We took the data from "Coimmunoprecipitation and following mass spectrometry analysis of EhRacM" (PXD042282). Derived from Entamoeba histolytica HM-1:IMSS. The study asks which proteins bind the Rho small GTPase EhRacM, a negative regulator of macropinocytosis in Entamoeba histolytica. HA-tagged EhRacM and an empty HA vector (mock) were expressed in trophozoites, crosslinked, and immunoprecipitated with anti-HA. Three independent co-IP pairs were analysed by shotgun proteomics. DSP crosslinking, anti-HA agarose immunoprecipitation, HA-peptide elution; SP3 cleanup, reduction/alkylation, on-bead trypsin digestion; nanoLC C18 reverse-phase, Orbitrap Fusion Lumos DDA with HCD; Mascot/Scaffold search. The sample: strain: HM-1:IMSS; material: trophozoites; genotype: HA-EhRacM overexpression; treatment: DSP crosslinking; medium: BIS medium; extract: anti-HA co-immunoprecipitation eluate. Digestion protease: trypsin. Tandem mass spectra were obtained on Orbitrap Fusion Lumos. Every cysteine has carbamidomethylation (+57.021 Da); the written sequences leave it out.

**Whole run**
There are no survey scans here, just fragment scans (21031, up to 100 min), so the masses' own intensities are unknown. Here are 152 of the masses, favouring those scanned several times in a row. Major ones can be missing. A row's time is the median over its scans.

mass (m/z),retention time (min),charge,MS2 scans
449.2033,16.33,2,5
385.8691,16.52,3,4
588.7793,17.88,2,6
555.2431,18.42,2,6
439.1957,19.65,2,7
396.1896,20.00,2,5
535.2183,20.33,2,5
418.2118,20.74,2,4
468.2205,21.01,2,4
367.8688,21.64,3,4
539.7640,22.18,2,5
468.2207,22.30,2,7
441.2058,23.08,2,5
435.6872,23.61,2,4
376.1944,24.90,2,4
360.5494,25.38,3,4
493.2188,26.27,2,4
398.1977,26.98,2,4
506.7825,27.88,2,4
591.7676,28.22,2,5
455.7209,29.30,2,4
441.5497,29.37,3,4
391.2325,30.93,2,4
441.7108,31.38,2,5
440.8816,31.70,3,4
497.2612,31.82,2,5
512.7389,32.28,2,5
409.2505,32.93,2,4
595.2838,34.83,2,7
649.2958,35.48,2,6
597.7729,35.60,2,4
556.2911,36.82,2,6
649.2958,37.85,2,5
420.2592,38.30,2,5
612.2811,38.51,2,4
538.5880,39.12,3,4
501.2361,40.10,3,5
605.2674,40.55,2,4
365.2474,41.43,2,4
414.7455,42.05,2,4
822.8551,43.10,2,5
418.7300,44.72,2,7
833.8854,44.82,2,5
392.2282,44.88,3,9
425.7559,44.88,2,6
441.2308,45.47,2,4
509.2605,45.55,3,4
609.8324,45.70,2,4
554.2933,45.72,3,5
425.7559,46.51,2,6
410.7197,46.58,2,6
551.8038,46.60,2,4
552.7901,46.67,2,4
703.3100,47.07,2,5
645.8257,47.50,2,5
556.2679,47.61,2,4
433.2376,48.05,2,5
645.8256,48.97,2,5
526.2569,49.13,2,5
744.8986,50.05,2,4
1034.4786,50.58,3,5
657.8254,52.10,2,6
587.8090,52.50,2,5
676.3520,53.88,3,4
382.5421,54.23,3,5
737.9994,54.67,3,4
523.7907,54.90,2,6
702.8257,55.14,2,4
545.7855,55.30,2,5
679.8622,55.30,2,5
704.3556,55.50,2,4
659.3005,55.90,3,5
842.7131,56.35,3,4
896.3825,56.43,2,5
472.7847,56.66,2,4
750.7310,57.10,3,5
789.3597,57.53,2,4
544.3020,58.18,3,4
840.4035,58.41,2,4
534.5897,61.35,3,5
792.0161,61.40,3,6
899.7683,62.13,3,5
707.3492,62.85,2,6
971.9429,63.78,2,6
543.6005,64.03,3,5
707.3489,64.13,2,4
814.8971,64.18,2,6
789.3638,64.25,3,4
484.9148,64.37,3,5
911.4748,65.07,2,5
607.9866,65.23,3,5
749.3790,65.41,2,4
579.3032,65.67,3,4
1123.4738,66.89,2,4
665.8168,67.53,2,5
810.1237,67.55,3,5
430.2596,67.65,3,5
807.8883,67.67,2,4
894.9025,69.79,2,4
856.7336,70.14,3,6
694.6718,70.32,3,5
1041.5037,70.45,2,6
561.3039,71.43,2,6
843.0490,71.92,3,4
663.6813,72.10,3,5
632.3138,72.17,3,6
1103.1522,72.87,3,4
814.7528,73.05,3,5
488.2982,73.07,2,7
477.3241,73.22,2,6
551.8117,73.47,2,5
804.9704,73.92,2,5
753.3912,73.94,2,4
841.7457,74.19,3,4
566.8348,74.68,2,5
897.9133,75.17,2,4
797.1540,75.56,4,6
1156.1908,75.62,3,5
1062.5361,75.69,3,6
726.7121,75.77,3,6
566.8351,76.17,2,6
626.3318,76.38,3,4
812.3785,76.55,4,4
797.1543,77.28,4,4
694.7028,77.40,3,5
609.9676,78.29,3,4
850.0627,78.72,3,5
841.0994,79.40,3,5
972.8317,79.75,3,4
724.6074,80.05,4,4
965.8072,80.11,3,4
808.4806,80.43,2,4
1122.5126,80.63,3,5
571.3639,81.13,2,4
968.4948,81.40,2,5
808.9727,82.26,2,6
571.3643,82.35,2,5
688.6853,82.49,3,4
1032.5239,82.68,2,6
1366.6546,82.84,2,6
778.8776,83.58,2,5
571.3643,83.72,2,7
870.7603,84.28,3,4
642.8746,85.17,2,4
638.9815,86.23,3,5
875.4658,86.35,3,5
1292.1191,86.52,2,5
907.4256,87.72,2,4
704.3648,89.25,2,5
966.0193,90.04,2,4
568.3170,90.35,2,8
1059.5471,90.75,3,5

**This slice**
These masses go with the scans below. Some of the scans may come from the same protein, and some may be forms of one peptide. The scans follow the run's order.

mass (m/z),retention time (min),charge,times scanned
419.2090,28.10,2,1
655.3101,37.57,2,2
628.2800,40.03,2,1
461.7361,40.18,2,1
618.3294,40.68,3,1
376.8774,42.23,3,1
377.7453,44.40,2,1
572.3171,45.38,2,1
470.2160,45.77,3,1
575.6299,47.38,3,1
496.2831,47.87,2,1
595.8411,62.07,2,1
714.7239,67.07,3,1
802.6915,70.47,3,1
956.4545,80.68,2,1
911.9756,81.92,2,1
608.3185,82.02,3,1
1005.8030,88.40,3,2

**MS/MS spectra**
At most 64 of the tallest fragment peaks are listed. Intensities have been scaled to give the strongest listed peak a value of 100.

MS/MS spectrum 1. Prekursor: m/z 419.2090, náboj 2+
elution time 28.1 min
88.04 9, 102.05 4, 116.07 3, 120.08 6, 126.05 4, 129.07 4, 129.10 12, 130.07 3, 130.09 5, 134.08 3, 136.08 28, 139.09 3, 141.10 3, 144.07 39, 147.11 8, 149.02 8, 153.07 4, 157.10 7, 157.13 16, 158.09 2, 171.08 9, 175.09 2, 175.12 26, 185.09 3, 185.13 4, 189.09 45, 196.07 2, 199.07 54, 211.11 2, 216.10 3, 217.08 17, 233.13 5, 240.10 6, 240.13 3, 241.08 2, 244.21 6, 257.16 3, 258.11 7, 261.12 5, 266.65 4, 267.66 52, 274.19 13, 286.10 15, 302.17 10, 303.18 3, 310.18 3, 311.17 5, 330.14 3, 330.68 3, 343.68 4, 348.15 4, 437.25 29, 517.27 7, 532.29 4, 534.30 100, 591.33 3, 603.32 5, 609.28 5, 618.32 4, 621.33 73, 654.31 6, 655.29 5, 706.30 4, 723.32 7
Fragment matches: 175.12 (y1); 274.19 (y2); 437.25 (y3); 534.30 (y4); 267.66 (y4²⁺); 621.33 (y5); 311.17 (y5²⁺); 217.08 (b2); 158.09 (y1-NH3); 257.16 (y2-NH3); 517.27 (y4-NH3); 603.32 (y5-H2O); 302.17 (y5-H2O²⁺); 199.07 (b2-H2O); 286.10 (b3-H2O); 88.04 (a1); 189.09 (a2); 157.10 (internal SP-CO); 185.09 (internal SP); 233.13 (internal PY-CO); 261.12 (internal PY); 330.14 (internal SPY-H2O); 348.15 (internal SPY); 136.08 (immonium Y)
Candidate: DTSPYVR (confidence 0.99)

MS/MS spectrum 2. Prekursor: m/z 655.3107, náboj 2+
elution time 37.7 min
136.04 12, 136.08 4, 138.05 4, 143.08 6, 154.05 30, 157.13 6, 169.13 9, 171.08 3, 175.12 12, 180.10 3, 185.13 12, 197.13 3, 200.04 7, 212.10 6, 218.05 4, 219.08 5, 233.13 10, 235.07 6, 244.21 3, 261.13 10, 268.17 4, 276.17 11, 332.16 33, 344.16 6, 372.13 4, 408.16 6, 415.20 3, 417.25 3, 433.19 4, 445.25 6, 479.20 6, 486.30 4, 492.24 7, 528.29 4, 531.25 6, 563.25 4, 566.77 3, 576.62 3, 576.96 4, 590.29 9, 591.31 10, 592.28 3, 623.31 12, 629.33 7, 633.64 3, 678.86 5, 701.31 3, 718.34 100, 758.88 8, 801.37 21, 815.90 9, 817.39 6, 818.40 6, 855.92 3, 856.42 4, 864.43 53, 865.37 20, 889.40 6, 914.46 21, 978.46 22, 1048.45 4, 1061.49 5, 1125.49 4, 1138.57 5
Fragment matches: 175.12 (y1); 492.24 (y4); 718.34 (y6); 865.37 (y7); 433.19 (y7²⁺); 978.46 (y8); 1125.49 (y9); 563.25 (y9²⁺); 185.13 (b2); 332.16 (b3); 445.25 (b4); 592.28 (b5); 701.31 (y6-NH3); 801.37 (y7-CH4SO); 914.46 (y8-CH4SO); 1061.49 (y9-CH4SO); 531.25 (y9-CH4SO²⁺); 268.17 (b3-CH4SO); 528.29 (b5-CH4SO); 157.13 (a2); 417.25 (a4); 623.31 (p-CH4SO²⁺); 408.16 (internal M[Oxidation]IM[Oxidation]); 479.20 (internal AM[Oxidation]IM[Oxidation])
Candidate: LAM[Oxidation]IM[Oxidation]PETSER (confidence 0.99)

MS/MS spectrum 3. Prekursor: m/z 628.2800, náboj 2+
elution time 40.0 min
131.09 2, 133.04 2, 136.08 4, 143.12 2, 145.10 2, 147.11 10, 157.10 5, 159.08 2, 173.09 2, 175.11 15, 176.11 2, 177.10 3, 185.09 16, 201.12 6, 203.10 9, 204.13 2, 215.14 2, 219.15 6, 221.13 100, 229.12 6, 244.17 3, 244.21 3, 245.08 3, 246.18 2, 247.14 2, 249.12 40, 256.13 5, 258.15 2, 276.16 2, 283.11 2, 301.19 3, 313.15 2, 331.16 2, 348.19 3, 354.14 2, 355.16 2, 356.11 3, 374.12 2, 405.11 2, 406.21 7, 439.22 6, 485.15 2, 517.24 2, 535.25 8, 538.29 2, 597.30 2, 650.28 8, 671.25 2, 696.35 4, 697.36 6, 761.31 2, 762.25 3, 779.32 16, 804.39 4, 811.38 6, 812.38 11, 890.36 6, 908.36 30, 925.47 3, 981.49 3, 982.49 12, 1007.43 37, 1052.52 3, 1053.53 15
Fragment matches: 147.11 (y1); 246.18 (y2); 406.21 (y3); 535.25 (y4); 650.28 (y5); 779.32 (y6); 908.36 (y7); 1007.43 (y8); 249.12 (b2); 348.19 (b3); 517.24 (y4-H2O); 761.31 (y6-H2O); 890.36 (y7-H2O); 221.13 (a2); 201.12 (internal VE-CO); 219.15 (internal FV-CO); 229.12 (internal VE); 245.08 (internal ED); 247.14 (internal FV); 356.11 (internal EED-H2O); 374.12 (internal EED); 405.11 (internal DEC); 133.04 (immonium C(cam))
Candidate: TFVEEDECVK (confidence 0.99)
Likely co-fragmented peptide: TTAGIDGTVYEK [z=2] - 203.10 (b2); 276.16 (y2); 331.16 (b4); 439.22 (y3); 538.29 (y4); 696.35 (y6); 811.38 (y7); 981.49 (y9); 1052.52 (y10)

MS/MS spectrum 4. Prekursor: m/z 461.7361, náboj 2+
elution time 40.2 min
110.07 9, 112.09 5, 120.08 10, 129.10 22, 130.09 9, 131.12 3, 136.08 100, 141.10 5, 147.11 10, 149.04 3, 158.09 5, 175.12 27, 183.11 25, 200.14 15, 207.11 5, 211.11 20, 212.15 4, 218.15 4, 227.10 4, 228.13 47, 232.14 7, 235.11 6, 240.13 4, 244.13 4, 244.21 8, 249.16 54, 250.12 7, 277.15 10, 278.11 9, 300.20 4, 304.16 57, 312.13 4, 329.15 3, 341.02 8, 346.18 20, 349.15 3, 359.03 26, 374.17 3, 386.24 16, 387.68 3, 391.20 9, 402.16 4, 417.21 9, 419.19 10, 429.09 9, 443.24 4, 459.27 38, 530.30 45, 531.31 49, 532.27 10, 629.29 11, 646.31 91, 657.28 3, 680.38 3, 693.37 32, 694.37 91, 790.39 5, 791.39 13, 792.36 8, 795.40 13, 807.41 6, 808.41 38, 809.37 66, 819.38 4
Fragment matches: 175.12 (y1); 304.16 (y2); 419.19 (y3); 532.27 (y4); 646.31 (y5); 809.37 (y6); 277.15 (b2); 391.20 (b3); 158.09 (y1-NH3); 402.16 (y3-NH3); 629.29 (y5-NH3); 792.36 (y6-NH3); 374.17 (b3-NH3); 249.16 (a2); 250.12 (internal YN-CO); 278.11 (internal YN); 112.09 (immonium R-NH3); 136.08 (immonium Y)
Candidate: IYNLDER (confidence 0.99)
Likely co-fragmented peptide: LNYALNGR [z=2] - 228.13 (b2); 232.14 (y2); 346.18 (y3); 459.27 (y4); 530.30 (y5); 693.37 (y6); 807.41 (y7)

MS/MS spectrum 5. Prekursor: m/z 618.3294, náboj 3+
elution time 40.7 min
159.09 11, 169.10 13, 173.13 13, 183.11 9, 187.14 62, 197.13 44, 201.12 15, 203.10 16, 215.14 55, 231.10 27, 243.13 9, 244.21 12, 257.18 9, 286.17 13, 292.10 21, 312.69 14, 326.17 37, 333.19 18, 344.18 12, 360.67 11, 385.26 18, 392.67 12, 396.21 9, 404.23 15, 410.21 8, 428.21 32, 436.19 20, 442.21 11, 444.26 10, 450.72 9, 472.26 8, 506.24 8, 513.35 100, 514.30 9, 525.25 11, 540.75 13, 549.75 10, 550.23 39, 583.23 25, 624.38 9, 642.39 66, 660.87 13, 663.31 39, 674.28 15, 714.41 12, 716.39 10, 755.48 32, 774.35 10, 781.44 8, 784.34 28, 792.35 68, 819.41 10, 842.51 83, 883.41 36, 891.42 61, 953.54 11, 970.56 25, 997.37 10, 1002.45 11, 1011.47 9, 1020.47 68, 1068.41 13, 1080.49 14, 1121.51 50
Fragment matches: 513.35 (y4); 257.18 (y4²⁺); 642.39 (y5); 755.48 (y6); 842.51 (y7); 970.56 (y8); 660.87 (y11²⁺); 781.44 (y13²⁺); 292.10 (b3); 784.34 (b7); 392.67 (b7²⁺); 883.41 (b8); 442.21 (b8²⁺); 1011.47 (b9); 506.24 (b9²⁺); 549.75 (b10²⁺); 624.38 (y5-H2O); 312.69 (y5-H2O²⁺); 953.54 (y8-NH3); 716.39 (y12-NH3²⁺); 819.41 (b8-CH4SO); 1080.49 (b10-H2O); 540.75 (b10-H2O²⁺)
Candidate: SGM[Oxidation]LQHNVQSIEPLRK (confidence 0.99)
Likely co-fragmented peptide: ITEVELNCEK [z=2] - 215.14 (b2); 344.18 (b3); 436.19 (y3); 550.23 (y4); 663.31 (y5); 792.35 (y6); 891.42 (y7); 1020.47 (y8); 1121.51 (y9)

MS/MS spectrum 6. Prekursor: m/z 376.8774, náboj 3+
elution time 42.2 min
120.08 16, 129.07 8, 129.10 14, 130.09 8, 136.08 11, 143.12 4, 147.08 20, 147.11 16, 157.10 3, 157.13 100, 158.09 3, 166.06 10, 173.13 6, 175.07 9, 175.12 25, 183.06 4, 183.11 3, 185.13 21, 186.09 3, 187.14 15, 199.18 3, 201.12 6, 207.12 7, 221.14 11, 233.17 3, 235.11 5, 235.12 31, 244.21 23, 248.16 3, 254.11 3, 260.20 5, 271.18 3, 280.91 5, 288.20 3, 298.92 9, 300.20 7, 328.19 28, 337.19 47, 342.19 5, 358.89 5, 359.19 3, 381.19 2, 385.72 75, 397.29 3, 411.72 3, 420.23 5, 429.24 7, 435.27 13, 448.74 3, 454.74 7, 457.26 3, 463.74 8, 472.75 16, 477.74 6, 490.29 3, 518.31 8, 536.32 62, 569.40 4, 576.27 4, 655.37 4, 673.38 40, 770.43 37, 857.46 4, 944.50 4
Fragment matches: 175.12 (y1); 288.20 (y2); 435.27 (y3); 536.32 (y4); 673.38 (y5); 337.19 (y5²⁺); 770.43 (y6); 385.72 (y6²⁺); 857.46 (y7); 429.24 (y7²⁺); 944.50 (y8); 472.75 (y8²⁺); 185.13 (b2); 359.19 (b4); 158.09 (y1-NH3); 271.18 (y2-NH3); 518.31 (y4-H2O); 655.37 (y5-H2O); 328.19 (y5-H2O²⁺); 420.23 (y7-H2O²⁺); 463.74 (y8-H2O²⁺); 157.13 (a2); 147.08 (internal SS-CO); 173.13 (internal LS-CO); 175.07 (internal SS); 183.11 (internal LS-H2O); 201.12 (internal LS); 207.12 (internal PH-CO); 235.12 (internal PH); 120.08 (immonium F)
Candidate: ALSSPHTFIR (confidence 0.99)

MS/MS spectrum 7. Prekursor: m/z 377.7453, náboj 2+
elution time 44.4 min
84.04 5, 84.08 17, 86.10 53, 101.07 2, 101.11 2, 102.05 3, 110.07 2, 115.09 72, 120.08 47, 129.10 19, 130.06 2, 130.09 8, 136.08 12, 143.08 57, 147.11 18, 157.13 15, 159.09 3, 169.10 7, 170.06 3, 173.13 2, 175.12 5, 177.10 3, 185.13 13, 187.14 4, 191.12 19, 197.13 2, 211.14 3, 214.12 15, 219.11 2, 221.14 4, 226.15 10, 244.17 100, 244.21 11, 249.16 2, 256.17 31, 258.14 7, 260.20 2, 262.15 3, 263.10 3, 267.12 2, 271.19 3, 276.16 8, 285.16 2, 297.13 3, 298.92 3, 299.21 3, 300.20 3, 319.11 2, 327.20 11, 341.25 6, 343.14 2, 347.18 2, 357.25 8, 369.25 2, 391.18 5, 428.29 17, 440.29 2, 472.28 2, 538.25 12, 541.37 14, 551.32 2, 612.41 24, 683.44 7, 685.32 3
Fragment matches: 147.11 (y1); 244.17 (y2); 357.25 (y3); 428.29 (y4); 541.37 (y5); 271.19 (y5²⁺); 612.41 (y6); 683.44 (y7); 143.08 (b2); 214.12 (b3); 327.20 (b4); 129.10 (y1-H2O); 130.09 (y1-NH3); 226.15 (y2-H2O); 115.09 (a2); 299.21 (a4); 157.13 (internal AL-CO); 185.13 (internal AL); 211.14 (internal IP); 256.17 (internal AAL); 369.25 (internal ALAI); 84.08 (immonium K-NH3); 86.10 (immonium L/I); 101.11 (immonium K)
Candidate: AAALAIPK (confidence 0.99)

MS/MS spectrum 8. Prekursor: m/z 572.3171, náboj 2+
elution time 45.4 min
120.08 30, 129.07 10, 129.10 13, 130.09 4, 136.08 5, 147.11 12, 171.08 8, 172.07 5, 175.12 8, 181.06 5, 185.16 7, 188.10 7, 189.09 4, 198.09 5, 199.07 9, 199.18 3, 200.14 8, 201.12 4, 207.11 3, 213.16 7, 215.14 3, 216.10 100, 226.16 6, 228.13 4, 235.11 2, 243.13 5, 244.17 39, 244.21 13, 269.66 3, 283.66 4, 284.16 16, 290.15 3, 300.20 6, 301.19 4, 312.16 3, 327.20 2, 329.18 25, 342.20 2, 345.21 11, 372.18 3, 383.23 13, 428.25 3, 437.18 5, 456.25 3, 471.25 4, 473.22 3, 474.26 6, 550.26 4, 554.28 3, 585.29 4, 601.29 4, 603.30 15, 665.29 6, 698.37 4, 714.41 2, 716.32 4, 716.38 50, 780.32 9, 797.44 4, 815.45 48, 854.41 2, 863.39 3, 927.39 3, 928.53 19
Fragment matches: 147.11 (y1); 244.17 (y2); 345.21 (y3); 474.26 (y4); 603.30 (y5); 716.38 (y6); 815.45 (y7); 928.53 (y8); 216.10 (b2); 329.18 (b3); 428.25 (b4); 129.10 (y1-H2O); 130.09 (y1-NH3); 226.16 (y2-H2O); 327.20 (y3-H2O); 456.25 (y4-H2O); 585.29 (y5-H2O); 698.37 (y6-H2O); 797.44 (y7-H2O); 198.09 (b2-H2O); 199.07 (b2-NH3); 312.16 (b3-NH3); 188.10 (a2); 301.19 (a3); 185.16 (internal IV-CO); 200.14 (internal NI-CO); 213.16 (internal IV); 215.14 (internal IE-CO); 228.13 (internal NI); 243.13 (internal IE); 342.20 (internal VIE); 372.18 (internal IEE); 471.25 (internal VIEE); 473.22 (internal IEET)
Candidate: TNIVIEETPK (confidence 0.99)

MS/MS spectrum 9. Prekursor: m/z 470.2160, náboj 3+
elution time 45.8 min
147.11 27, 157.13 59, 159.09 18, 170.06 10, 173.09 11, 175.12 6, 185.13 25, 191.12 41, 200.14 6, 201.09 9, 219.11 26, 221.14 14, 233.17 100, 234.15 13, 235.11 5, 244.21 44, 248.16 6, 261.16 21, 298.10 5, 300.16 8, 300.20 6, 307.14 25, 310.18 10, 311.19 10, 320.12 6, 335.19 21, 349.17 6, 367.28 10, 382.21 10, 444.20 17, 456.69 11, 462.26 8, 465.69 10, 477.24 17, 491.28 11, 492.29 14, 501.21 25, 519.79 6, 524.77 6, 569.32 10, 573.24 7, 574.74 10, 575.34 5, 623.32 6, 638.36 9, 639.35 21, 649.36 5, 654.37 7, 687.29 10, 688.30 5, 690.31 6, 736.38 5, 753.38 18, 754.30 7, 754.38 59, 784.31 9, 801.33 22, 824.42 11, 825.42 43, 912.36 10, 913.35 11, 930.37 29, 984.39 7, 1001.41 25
Fragment matches: 147.11 (y1); 307.14 (y2); 444.20 (y3); 573.24 (y4); 687.29 (y5); 801.33 (y6); 930.37 (y7); 465.69 (y7²⁺); 1001.41 (y8); 501.21 (y8²⁺); 574.74 (y9²⁺); 261.16 (b2); 784.31 (y6-NH3); 912.36 (y7-H2O); 913.35 (y7-NH3); 456.69 (y7-H2O²⁺); 984.39 (y8-NH3); 233.17 (a2)
Candidate: FLFAENNEHCK (confidence 0.99)
Likely co-fragmented peptide: LADFGVSTK [z=2] - 185.13 (b2); 248.16 (y2); 300.16 (b3); 335.19 (y3); 491.28 (y5); 753.38 (y7); 824.42 (y8)

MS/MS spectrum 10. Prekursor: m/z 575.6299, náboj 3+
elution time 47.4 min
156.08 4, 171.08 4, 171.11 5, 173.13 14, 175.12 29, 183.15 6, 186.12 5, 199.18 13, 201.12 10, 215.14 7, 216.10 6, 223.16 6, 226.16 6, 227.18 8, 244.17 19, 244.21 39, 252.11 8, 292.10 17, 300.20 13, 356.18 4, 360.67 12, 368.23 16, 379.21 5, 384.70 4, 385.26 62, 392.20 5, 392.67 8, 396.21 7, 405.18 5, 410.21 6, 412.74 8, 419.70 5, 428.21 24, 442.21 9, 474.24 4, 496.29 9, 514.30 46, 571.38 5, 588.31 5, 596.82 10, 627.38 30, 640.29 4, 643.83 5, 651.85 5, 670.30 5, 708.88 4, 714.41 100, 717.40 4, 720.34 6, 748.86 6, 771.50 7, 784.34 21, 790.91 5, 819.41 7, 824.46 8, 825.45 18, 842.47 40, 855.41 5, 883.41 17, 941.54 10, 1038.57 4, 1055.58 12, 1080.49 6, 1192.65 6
Compared with scan 5, this peptide measures about 128.10 Da lighter. The peaks in common include that scan's b3, b7, b7²⁺, b8 and b8²⁺. Shifted by that mass: scan 5's y4 to 385.26 (y3 here), y5 to 514.30 (y4 here), y6 to 627.38 (y5 here), y7 to 714.41 (y6 here), y8 to 842.47 (y7 here).
Fragment matches: 175.12 (y1); 385.26 (y3); 514.30 (y4); 627.38 (y5); 714.41 (y6); 842.47 (y7); 941.54 (y8); 1055.58 (y9); 1192.65 (y10); 596.82 (y10²⁺); 717.40 (y12²⁺); 790.91 (y13²⁺); 292.10 (b3); 405.18 (b4); 670.30 (b6); 784.34 (b7); 392.67 (b7²⁺); 883.41 (b8); 442.21 (b8²⁺); 368.23 (y3-NH3); 496.29 (y4-H2O); 824.46 (y7-H2O); 825.45 (y7-NH3); 412.74 (y7-H2O²⁺); 1038.57 (y9-NH3); 588.31 (y10-NH3²⁺); 651.85 (y11-H2O²⁺); 708.88 (y12-NH3²⁺); 720.34 (b7-CH4SO); 819.41 (b8-CH4SO); 1080.49 (b10-H2O); 855.41 (a8); 173.13 (internal SI-CO); 201.12 (internal SI); 216.10 (internal QS); 252.11 (internal HN); 379.21 (internal LQH)
Candidate: SGM[Oxidation]LQHNVQSIEPLR (confidence 0.99)

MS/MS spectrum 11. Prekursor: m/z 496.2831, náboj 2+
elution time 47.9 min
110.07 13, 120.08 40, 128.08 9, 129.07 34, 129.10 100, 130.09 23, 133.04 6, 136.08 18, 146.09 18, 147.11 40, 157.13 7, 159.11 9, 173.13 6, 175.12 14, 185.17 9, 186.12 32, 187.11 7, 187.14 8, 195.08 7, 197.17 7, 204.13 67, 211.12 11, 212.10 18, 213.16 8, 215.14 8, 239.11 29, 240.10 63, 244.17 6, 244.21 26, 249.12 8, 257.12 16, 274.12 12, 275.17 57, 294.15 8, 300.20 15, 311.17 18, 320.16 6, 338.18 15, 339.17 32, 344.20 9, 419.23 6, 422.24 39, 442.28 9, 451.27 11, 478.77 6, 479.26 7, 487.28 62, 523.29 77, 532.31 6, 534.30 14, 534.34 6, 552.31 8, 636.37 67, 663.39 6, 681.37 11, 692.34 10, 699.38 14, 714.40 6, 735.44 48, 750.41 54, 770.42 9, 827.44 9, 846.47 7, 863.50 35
Fragment matches: 147.11 (y1); 204.13 (y2); 275.17 (y3); 422.24 (y4); 523.29 (y5); 636.37 (y6); 735.44 (y7); 863.50 (y8); 257.12 (b2); 129.10 (y1-H2O); 130.09 (y1-NH3); 186.12 (y2-H2O); 187.11 (y2-NH3); 846.47 (y8-NH3); 239.11 (b2-H2O); 240.10 (b2-NH3); 338.18 (b3-H2O); 339.17 (b3-NH3); 451.27 (b4-H2O); 552.31 (b5-H2O); 699.38 (b6-H2O); 770.42 (b7-H2O); 827.44 (b8-H2O); 487.28 (p-H2O²⁺); 129.07 (internal AG); 185.17 (internal VL-CO); 187.14 (internal LT-CO); 213.16 (internal VL); 215.14 (internal LT); 249.12 (internal TF); 320.16 (internal TFA); 120.08 (immonium F)
Candidate: QQVLTFAGK (confidence 0.99)

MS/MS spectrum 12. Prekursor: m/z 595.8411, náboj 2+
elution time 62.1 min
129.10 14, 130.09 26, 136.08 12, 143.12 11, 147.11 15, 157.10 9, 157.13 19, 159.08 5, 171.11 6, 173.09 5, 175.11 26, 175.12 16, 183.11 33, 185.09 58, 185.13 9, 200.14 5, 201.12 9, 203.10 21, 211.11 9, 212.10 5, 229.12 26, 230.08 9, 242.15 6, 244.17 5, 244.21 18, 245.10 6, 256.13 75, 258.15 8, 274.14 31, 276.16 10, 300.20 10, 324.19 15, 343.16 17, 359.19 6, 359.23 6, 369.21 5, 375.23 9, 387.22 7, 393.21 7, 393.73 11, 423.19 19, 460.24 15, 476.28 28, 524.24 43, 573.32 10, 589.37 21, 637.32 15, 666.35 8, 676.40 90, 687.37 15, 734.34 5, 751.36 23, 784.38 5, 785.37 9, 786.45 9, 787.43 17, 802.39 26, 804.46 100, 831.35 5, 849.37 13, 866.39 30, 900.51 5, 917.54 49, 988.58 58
Fragment matches: 175.12 (y1); 375.23 (y3); 476.28 (y4); 589.37 (y5); 676.40 (y6); 804.46 (y7); 917.54 (y8); 988.58 (y9); 203.10 (b2); 274.14 (b3); 387.22 (b4); 786.45 (y7-H2O); 787.43 (y7-NH3); 393.73 (y7-H2O²⁺); 900.51 (y8-NH3); 185.09 (b2-H2O); 256.13 (b3-H2O); 369.21 (b4-H2O); 175.11 (a2); 359.23 (a4); 157.13 (internal AL-CO); 173.09 (internal TA); 183.11 (internal SI-H2O); 185.13 (internal AL); 201.12 (internal SI); 242.15 (internal LQ)
Candidate: TTALQSITSLR (confidence 0.99)

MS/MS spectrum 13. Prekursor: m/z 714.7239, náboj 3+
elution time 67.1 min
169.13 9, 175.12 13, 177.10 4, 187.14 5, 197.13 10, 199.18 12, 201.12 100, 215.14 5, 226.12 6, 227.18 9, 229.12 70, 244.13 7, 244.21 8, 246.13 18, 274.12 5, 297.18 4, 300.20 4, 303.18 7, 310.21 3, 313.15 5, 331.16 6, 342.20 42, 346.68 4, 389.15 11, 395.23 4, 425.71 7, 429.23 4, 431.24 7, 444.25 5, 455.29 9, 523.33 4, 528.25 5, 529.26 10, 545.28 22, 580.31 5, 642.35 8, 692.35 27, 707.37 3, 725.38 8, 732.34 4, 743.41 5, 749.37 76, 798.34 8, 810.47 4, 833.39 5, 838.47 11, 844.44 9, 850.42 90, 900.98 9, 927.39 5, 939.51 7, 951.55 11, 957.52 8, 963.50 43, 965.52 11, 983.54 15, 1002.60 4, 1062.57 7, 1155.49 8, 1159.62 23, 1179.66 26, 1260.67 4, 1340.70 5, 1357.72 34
Fragment matches: 175.12 (y1); 303.18 (y2); 431.24 (y3); 545.28 (y4); 692.35 (y5); 346.68 (y5²⁺); 749.37 (y6); 850.42 (y7); 425.71 (y7²⁺); 963.50 (y8); 1062.57 (y9); 1159.62 (y10); 580.31 (y10²⁺); 1260.67 (y11); 1357.72 (y12); 743.41 (y13²⁺); 844.44 (y15²⁺); 900.98 (y16²⁺); 957.52 (y17²⁺); 229.12 (b2); 342.20 (b3); 455.29 (b4); 983.54 (b9); 1179.66 (b11); 528.25 (y4-NH3); 732.34 (y6-NH3); 833.39 (y7-NH3); 1340.70 (y12-NH3); 965.52 (b9-H2O); 201.12 (a2); 169.13 (internal PV-CO); 187.14 (internal IT-CO); 197.13 (internal PV); 199.18 (internal IL-CO); 215.14 (internal IT); 227.18 (internal IL); 244.13 (internal DK); 310.21 (internal PVI); 313.15 (internal SDK-H2O); 331.16 (internal SDK); 395.23 (internal PTPV); 429.23 (internal LLSD); 444.25 (internal LSDK)
Candidate: DILLSDKPTPVITGFNQQR (confidence 0.99)

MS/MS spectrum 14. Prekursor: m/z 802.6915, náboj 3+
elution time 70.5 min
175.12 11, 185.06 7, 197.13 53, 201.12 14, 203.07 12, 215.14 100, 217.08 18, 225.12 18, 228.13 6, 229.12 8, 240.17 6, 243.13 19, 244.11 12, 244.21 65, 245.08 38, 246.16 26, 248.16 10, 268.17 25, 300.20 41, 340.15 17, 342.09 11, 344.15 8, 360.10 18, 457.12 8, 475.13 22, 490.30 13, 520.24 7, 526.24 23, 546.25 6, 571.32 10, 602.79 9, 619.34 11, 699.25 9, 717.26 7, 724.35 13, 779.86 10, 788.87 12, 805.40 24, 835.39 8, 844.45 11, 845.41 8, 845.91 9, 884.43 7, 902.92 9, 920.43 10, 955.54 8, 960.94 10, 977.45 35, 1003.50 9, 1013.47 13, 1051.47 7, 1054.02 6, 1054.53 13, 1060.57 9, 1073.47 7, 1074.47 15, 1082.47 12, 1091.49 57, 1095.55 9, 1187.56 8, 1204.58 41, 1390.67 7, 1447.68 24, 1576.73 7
Fragment matches: 490.30 (y5); 619.34 (y6); 805.40 (y8); 920.43 (y9); 977.45 (y10); 1091.49 (y11); 546.25 (y11²⁺); 1204.58 (y12); 602.79 (y12²⁺); 1390.67 (y13); 1447.68 (y14); 724.35 (y14²⁺); 1576.73 (y15); 788.87 (y15²⁺); 845.41 (y16²⁺); 902.92 (y17²⁺); 1082.47 (y20²⁺); 243.13 (b2); 717.26 (b6); 1074.47 (y11-NH3); 1187.56 (y12-NH3); 779.86 (y15-H2O²⁺); 225.12 (b2-H2O); 340.15 (b3-H2O); 699.25 (b6-H2O); 215.14 (a2); 201.12 (internal ID-CO); 217.08 (internal DE-CO); 228.13 (internal LN); 229.12 (internal ID); 244.11 (internal GW); 245.08 (internal DE); 342.09 (internal DED-H2O); 344.15 (internal DDL); 360.10 (internal DED); 475.13 (internal DEDD); 845.91 (y16²⁺ M+1)
Candidate: EIDEDDLEGWLNGDGEEGTGKK (confidence 0.99)

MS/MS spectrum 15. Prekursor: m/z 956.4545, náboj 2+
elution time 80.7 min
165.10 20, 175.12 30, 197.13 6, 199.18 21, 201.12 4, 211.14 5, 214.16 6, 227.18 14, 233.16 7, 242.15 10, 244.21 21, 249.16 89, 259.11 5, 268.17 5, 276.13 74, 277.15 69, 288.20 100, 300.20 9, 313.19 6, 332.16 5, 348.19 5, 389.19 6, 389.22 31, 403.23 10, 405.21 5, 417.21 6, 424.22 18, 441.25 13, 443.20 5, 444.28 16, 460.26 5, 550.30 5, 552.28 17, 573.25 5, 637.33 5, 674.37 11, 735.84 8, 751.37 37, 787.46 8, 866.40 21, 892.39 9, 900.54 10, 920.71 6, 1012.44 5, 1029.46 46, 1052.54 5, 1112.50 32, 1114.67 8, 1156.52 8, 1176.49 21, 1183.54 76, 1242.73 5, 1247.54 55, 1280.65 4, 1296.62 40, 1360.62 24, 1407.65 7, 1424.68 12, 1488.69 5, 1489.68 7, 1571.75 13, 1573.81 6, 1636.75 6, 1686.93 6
Fragment matches: 175.12 (y1); 288.20 (y2); 403.23 (y3); 550.30 (y4); 637.33 (y5); 751.37 (y6); 866.40 (y7); 1029.46 (y8); 1176.49 (y9); 1247.54 (y10); 1360.62 (y11); 1488.69 (y12); 277.15 (b2); 424.22 (b3); 552.28 (b4); 1012.44 (y8-NH3); 1112.50 (y9-CH4SO); 1183.54 (y10-CH4SO); 1296.62 (y11-CH4SO); 1424.68 (y12-CH4SO); 735.84 (y12-H2O²⁺); 1571.75 (y13-CH4SO); 249.16 (a2); 214.16 (internal QL-CO); 242.15 (internal QL); 276.13 (internal FQ); 313.19 (internal QLA); 332.16 (internal LAM[Oxidation]); 389.22 (internal IFQ); 1489.68 (y12 M+1)
Candidate: YIFQLAM[Oxidation]YDNSFDIR (confidence 0.99)

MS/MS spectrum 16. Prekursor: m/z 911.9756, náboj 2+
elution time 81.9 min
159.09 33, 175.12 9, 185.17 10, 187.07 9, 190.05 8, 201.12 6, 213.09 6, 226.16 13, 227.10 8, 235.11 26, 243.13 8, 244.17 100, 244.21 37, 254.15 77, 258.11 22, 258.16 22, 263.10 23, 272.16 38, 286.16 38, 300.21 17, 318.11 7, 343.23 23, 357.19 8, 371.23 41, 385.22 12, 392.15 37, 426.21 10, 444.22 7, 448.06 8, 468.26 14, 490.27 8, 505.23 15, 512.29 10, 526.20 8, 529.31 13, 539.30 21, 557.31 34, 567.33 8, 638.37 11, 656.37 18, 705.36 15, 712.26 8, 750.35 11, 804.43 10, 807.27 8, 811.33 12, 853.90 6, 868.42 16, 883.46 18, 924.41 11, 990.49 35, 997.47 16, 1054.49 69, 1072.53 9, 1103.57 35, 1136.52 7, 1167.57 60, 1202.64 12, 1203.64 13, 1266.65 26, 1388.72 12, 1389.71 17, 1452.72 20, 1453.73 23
Fragment matches: 244.17 (y2); 343.23 (y3); 490.27 (y4); 705.36 (y6); 868.42 (y7); 997.47 (y8); 1054.49 (y9); 1167.57 (y10); 1266.65 (y11); 1452.72 (y12); 272.16 (b3); 371.23 (b4); 557.31 (b5); 656.37 (b6); 226.16 (y2-H2O); 804.43 (y7-CH4SO); 990.49 (y9-CH4SO); 1103.57 (y10-CH4SO); 1202.64 (y11-CH4SO); 1388.72 (y12-CH4SO); 254.15 (b3-H2O); 539.30 (b5-H2O); 638.37 (b6-H2O); 529.31 (a5); 187.07 (internal GE); 201.12 (internal SI); 258.16 (internal VW-CO); 286.16 (internal VW); 385.22 (internal VWV); 526.20 (internal YSQM[Oxidation]); 159.09 (immonium W); 1203.64 (y11-CH4SO M+1); 1389.71 (y12-CH4SO M+1); 1453.73 (y12 M+1)
Candidate: ASIVWVIGEYSQM[Oxidation]VPK (confidence 0.99)

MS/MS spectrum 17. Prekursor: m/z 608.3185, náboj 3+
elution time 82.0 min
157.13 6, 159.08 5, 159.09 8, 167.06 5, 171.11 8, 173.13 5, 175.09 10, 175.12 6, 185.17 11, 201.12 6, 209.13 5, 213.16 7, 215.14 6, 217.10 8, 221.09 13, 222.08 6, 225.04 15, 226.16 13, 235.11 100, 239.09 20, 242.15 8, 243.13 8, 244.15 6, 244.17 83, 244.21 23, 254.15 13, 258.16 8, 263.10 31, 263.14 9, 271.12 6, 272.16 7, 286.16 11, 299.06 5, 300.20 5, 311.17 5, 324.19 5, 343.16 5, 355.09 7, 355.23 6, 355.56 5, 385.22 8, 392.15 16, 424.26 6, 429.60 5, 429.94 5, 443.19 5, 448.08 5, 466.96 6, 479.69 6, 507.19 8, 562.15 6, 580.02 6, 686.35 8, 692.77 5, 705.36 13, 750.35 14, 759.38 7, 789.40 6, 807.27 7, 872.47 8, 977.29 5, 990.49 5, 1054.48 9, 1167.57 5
The same neutral mass as scan 16, at another charge and at about the same time. Shared peaks include that scan's b3, y2, y6, y9 and y10.
Fragment matches: 244.17 (y2); 705.36 (y6); 1054.48 (y9); 1167.57 (y10); 159.08 (b2); 272.16 (b3); 226.16 (y2-H2O); 990.49 (y9-CH4SO); 254.15 (b3-H2O); 385.22 (internal VWV); 159.09 (immonium W)
Candidate: ASIVWVIGEYSQM[Oxidation]VPK (confidence 0.90)

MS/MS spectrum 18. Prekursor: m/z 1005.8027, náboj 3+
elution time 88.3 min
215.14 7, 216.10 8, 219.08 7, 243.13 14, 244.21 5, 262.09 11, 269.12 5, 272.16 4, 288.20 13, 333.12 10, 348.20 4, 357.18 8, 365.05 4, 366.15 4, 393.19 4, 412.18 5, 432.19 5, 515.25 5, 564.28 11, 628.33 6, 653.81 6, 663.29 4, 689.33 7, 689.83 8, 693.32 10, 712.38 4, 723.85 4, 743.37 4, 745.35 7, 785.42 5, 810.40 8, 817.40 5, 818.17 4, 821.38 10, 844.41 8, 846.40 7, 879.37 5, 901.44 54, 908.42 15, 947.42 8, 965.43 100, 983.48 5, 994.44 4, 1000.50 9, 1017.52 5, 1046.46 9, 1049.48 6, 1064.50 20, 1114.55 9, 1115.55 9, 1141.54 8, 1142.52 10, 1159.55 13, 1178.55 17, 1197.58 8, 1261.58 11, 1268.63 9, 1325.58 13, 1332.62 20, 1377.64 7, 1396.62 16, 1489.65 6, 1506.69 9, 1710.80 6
Fragment matches: 288.20 (y2); 564.28 (y4); 693.32 (y5); 821.38 (y6); 243.13 (b2); 357.18 (b3); 515.25 (b5); 628.33 (b6); 844.41 (b8); 1046.46 (b10); 1159.55 (b11); 1506.69 (b14); 1141.54 (b11-H2O); 1142.52 (b11-NH3); 215.14 (a2); 272.16 (internal TGL)
Candidate: LENTGLDTSDLFAEIAMN[Deamidated]VGTQEM[Oxidation]ELR isolated at M+1 (confidence 0.85); none of these (confidence 0.15)

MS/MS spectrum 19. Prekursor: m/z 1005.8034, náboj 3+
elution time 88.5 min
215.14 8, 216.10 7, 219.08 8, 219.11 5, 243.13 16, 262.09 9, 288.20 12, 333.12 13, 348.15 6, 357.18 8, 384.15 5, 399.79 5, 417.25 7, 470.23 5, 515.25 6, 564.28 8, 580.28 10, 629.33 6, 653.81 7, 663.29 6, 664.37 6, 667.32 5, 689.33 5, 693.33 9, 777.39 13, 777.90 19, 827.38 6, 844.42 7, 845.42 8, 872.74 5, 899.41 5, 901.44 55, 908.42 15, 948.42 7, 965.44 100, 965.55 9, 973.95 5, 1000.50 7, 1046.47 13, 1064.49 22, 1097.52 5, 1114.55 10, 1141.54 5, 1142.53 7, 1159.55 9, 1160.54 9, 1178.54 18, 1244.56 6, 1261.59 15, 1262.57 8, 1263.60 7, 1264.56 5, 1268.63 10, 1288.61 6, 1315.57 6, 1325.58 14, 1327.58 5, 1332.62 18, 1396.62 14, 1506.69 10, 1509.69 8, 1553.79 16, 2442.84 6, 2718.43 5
Fragment matches: 288.20 (y2); 417.25 (y3); 564.28 (y4); 693.33 (y5); 243.13 (b2); 357.18 (b3); 515.25 (b5); 1046.47 (b10); 1159.55 (b11); 1506.69 (b14); 629.33 (y5-CH4SO); 827.38 (b8-NH3); 1141.54 (b11-H2O); 1142.53 (b11-NH3); 1288.61 (b12-H2O); 215.14 (a2)
Candidate: LENTGLDTSDLFAEIAMN[Deamidated]VGTQEM[Oxidation]ELR isolated at M+1 (confidence 0.75); LENTGLDTSDLFAEIAMNVGTQ[Deamidated]EM[Oxidation]ELR isolated at M+1 (confidence 0.15)

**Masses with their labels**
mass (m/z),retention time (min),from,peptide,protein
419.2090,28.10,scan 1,DTSPYVR,"Adapter-related protein complex 3 (AP-3) subunit, putative (B1N424)"
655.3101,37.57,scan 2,LAM[Oxidation]IM[Oxidation]PETSER,"Adapter-related protein complex 3 (AP-3) subunit, putative (B1N424)"
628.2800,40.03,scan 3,TFVEEDECVK,"Adapter-related protein complex 3 (AP-3) subunit, putative (B1N424)"
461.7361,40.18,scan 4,IYNLDER,"Adapter-related protein complex 3 (AP-3) subunit, putative (B1N424)"
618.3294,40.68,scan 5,SGM[Oxidation]LQHNVQSIEPLRK,"Adapter-related protein complex 3 (AP-3) subunit, putative (B1N424)"
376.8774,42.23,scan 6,ALSSPHTFIR,"Adapter-related protein complex 3 (AP-3) subunit, putative (B1N424)"
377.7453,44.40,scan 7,AAALAIPK,"Adapter-related protein complex 3 (AP-3) subunit, putative (B1N424)"
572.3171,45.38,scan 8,TNIVIEETPK,"Adapter-related protein complex 3 (AP-3) subunit, putative (B1N424)"
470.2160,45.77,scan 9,FLFAENNEHCK,"Adapter-related protein complex 3 (AP-3) subunit, putative (B1N424)"
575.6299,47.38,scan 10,SGM[Oxidation]LQHNVQSIEPLR,"Adapter-related protein complex 3 (AP-3) subunit, putative (B1N424)"
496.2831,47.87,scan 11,QQVLTFAGK,"Adapter-related protein complex 3 (AP-3) subunit, putative (B1N424)"
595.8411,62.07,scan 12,TTALQSITSLR,"Adapter-related protein complex 3 (AP-3) subunit, putative (B1N424)"
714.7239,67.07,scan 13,DILLSDKPTPVITGFNQQR,"Adapter-related protein complex 3 (AP-3) subunit, putative (B1N424)"
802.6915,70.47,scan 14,EIDEDDLEGWLNGDGEEGTGKK,"Adapter-related protein complex 3 (AP-3) subunit, putative (B1N424)"
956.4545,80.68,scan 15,YIFQLAM[Oxidation]YDNSFDIR,"Adapter-related protein complex 3 (AP-3) subunit, putative (B1N424)"
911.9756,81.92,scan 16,ASIVWVIGEYSQM[Oxidation]VPK,"Adapter-related protein complex 3 (AP-3) subunit, putative (B1N424)"
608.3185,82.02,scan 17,ASIVWVIGEYSQM[Oxidation]VPK,"Adapter-related protein complex 3 (AP-3) subunit, putative (B1N424)"
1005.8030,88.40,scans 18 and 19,LENTGLDTSDLFAEIAMN[Deamidated]VGTQEM[Oxidation]ELR isolated at M+1,"Adapter-related protein complex 3 (AP-3) subunit, putative (B1N424)"

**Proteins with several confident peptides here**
- Scans 1, 2, 3, 4, 5, 6, 7, 8, 9, 10, 11, 12, 13, 14, 15, 16, 17, 18 and 19: 17 peptides of Adapter-related protein complex 3 (AP-3) subunit, putative (EHI_083430, B1N424). These scans cover residues 30-45, 65-91, 119-139, 157-163, 165-179, 404-414, 476-491, 503-521, 536-550, 559-569, 577-595, 632-641 and 652-673 of its 855 residues.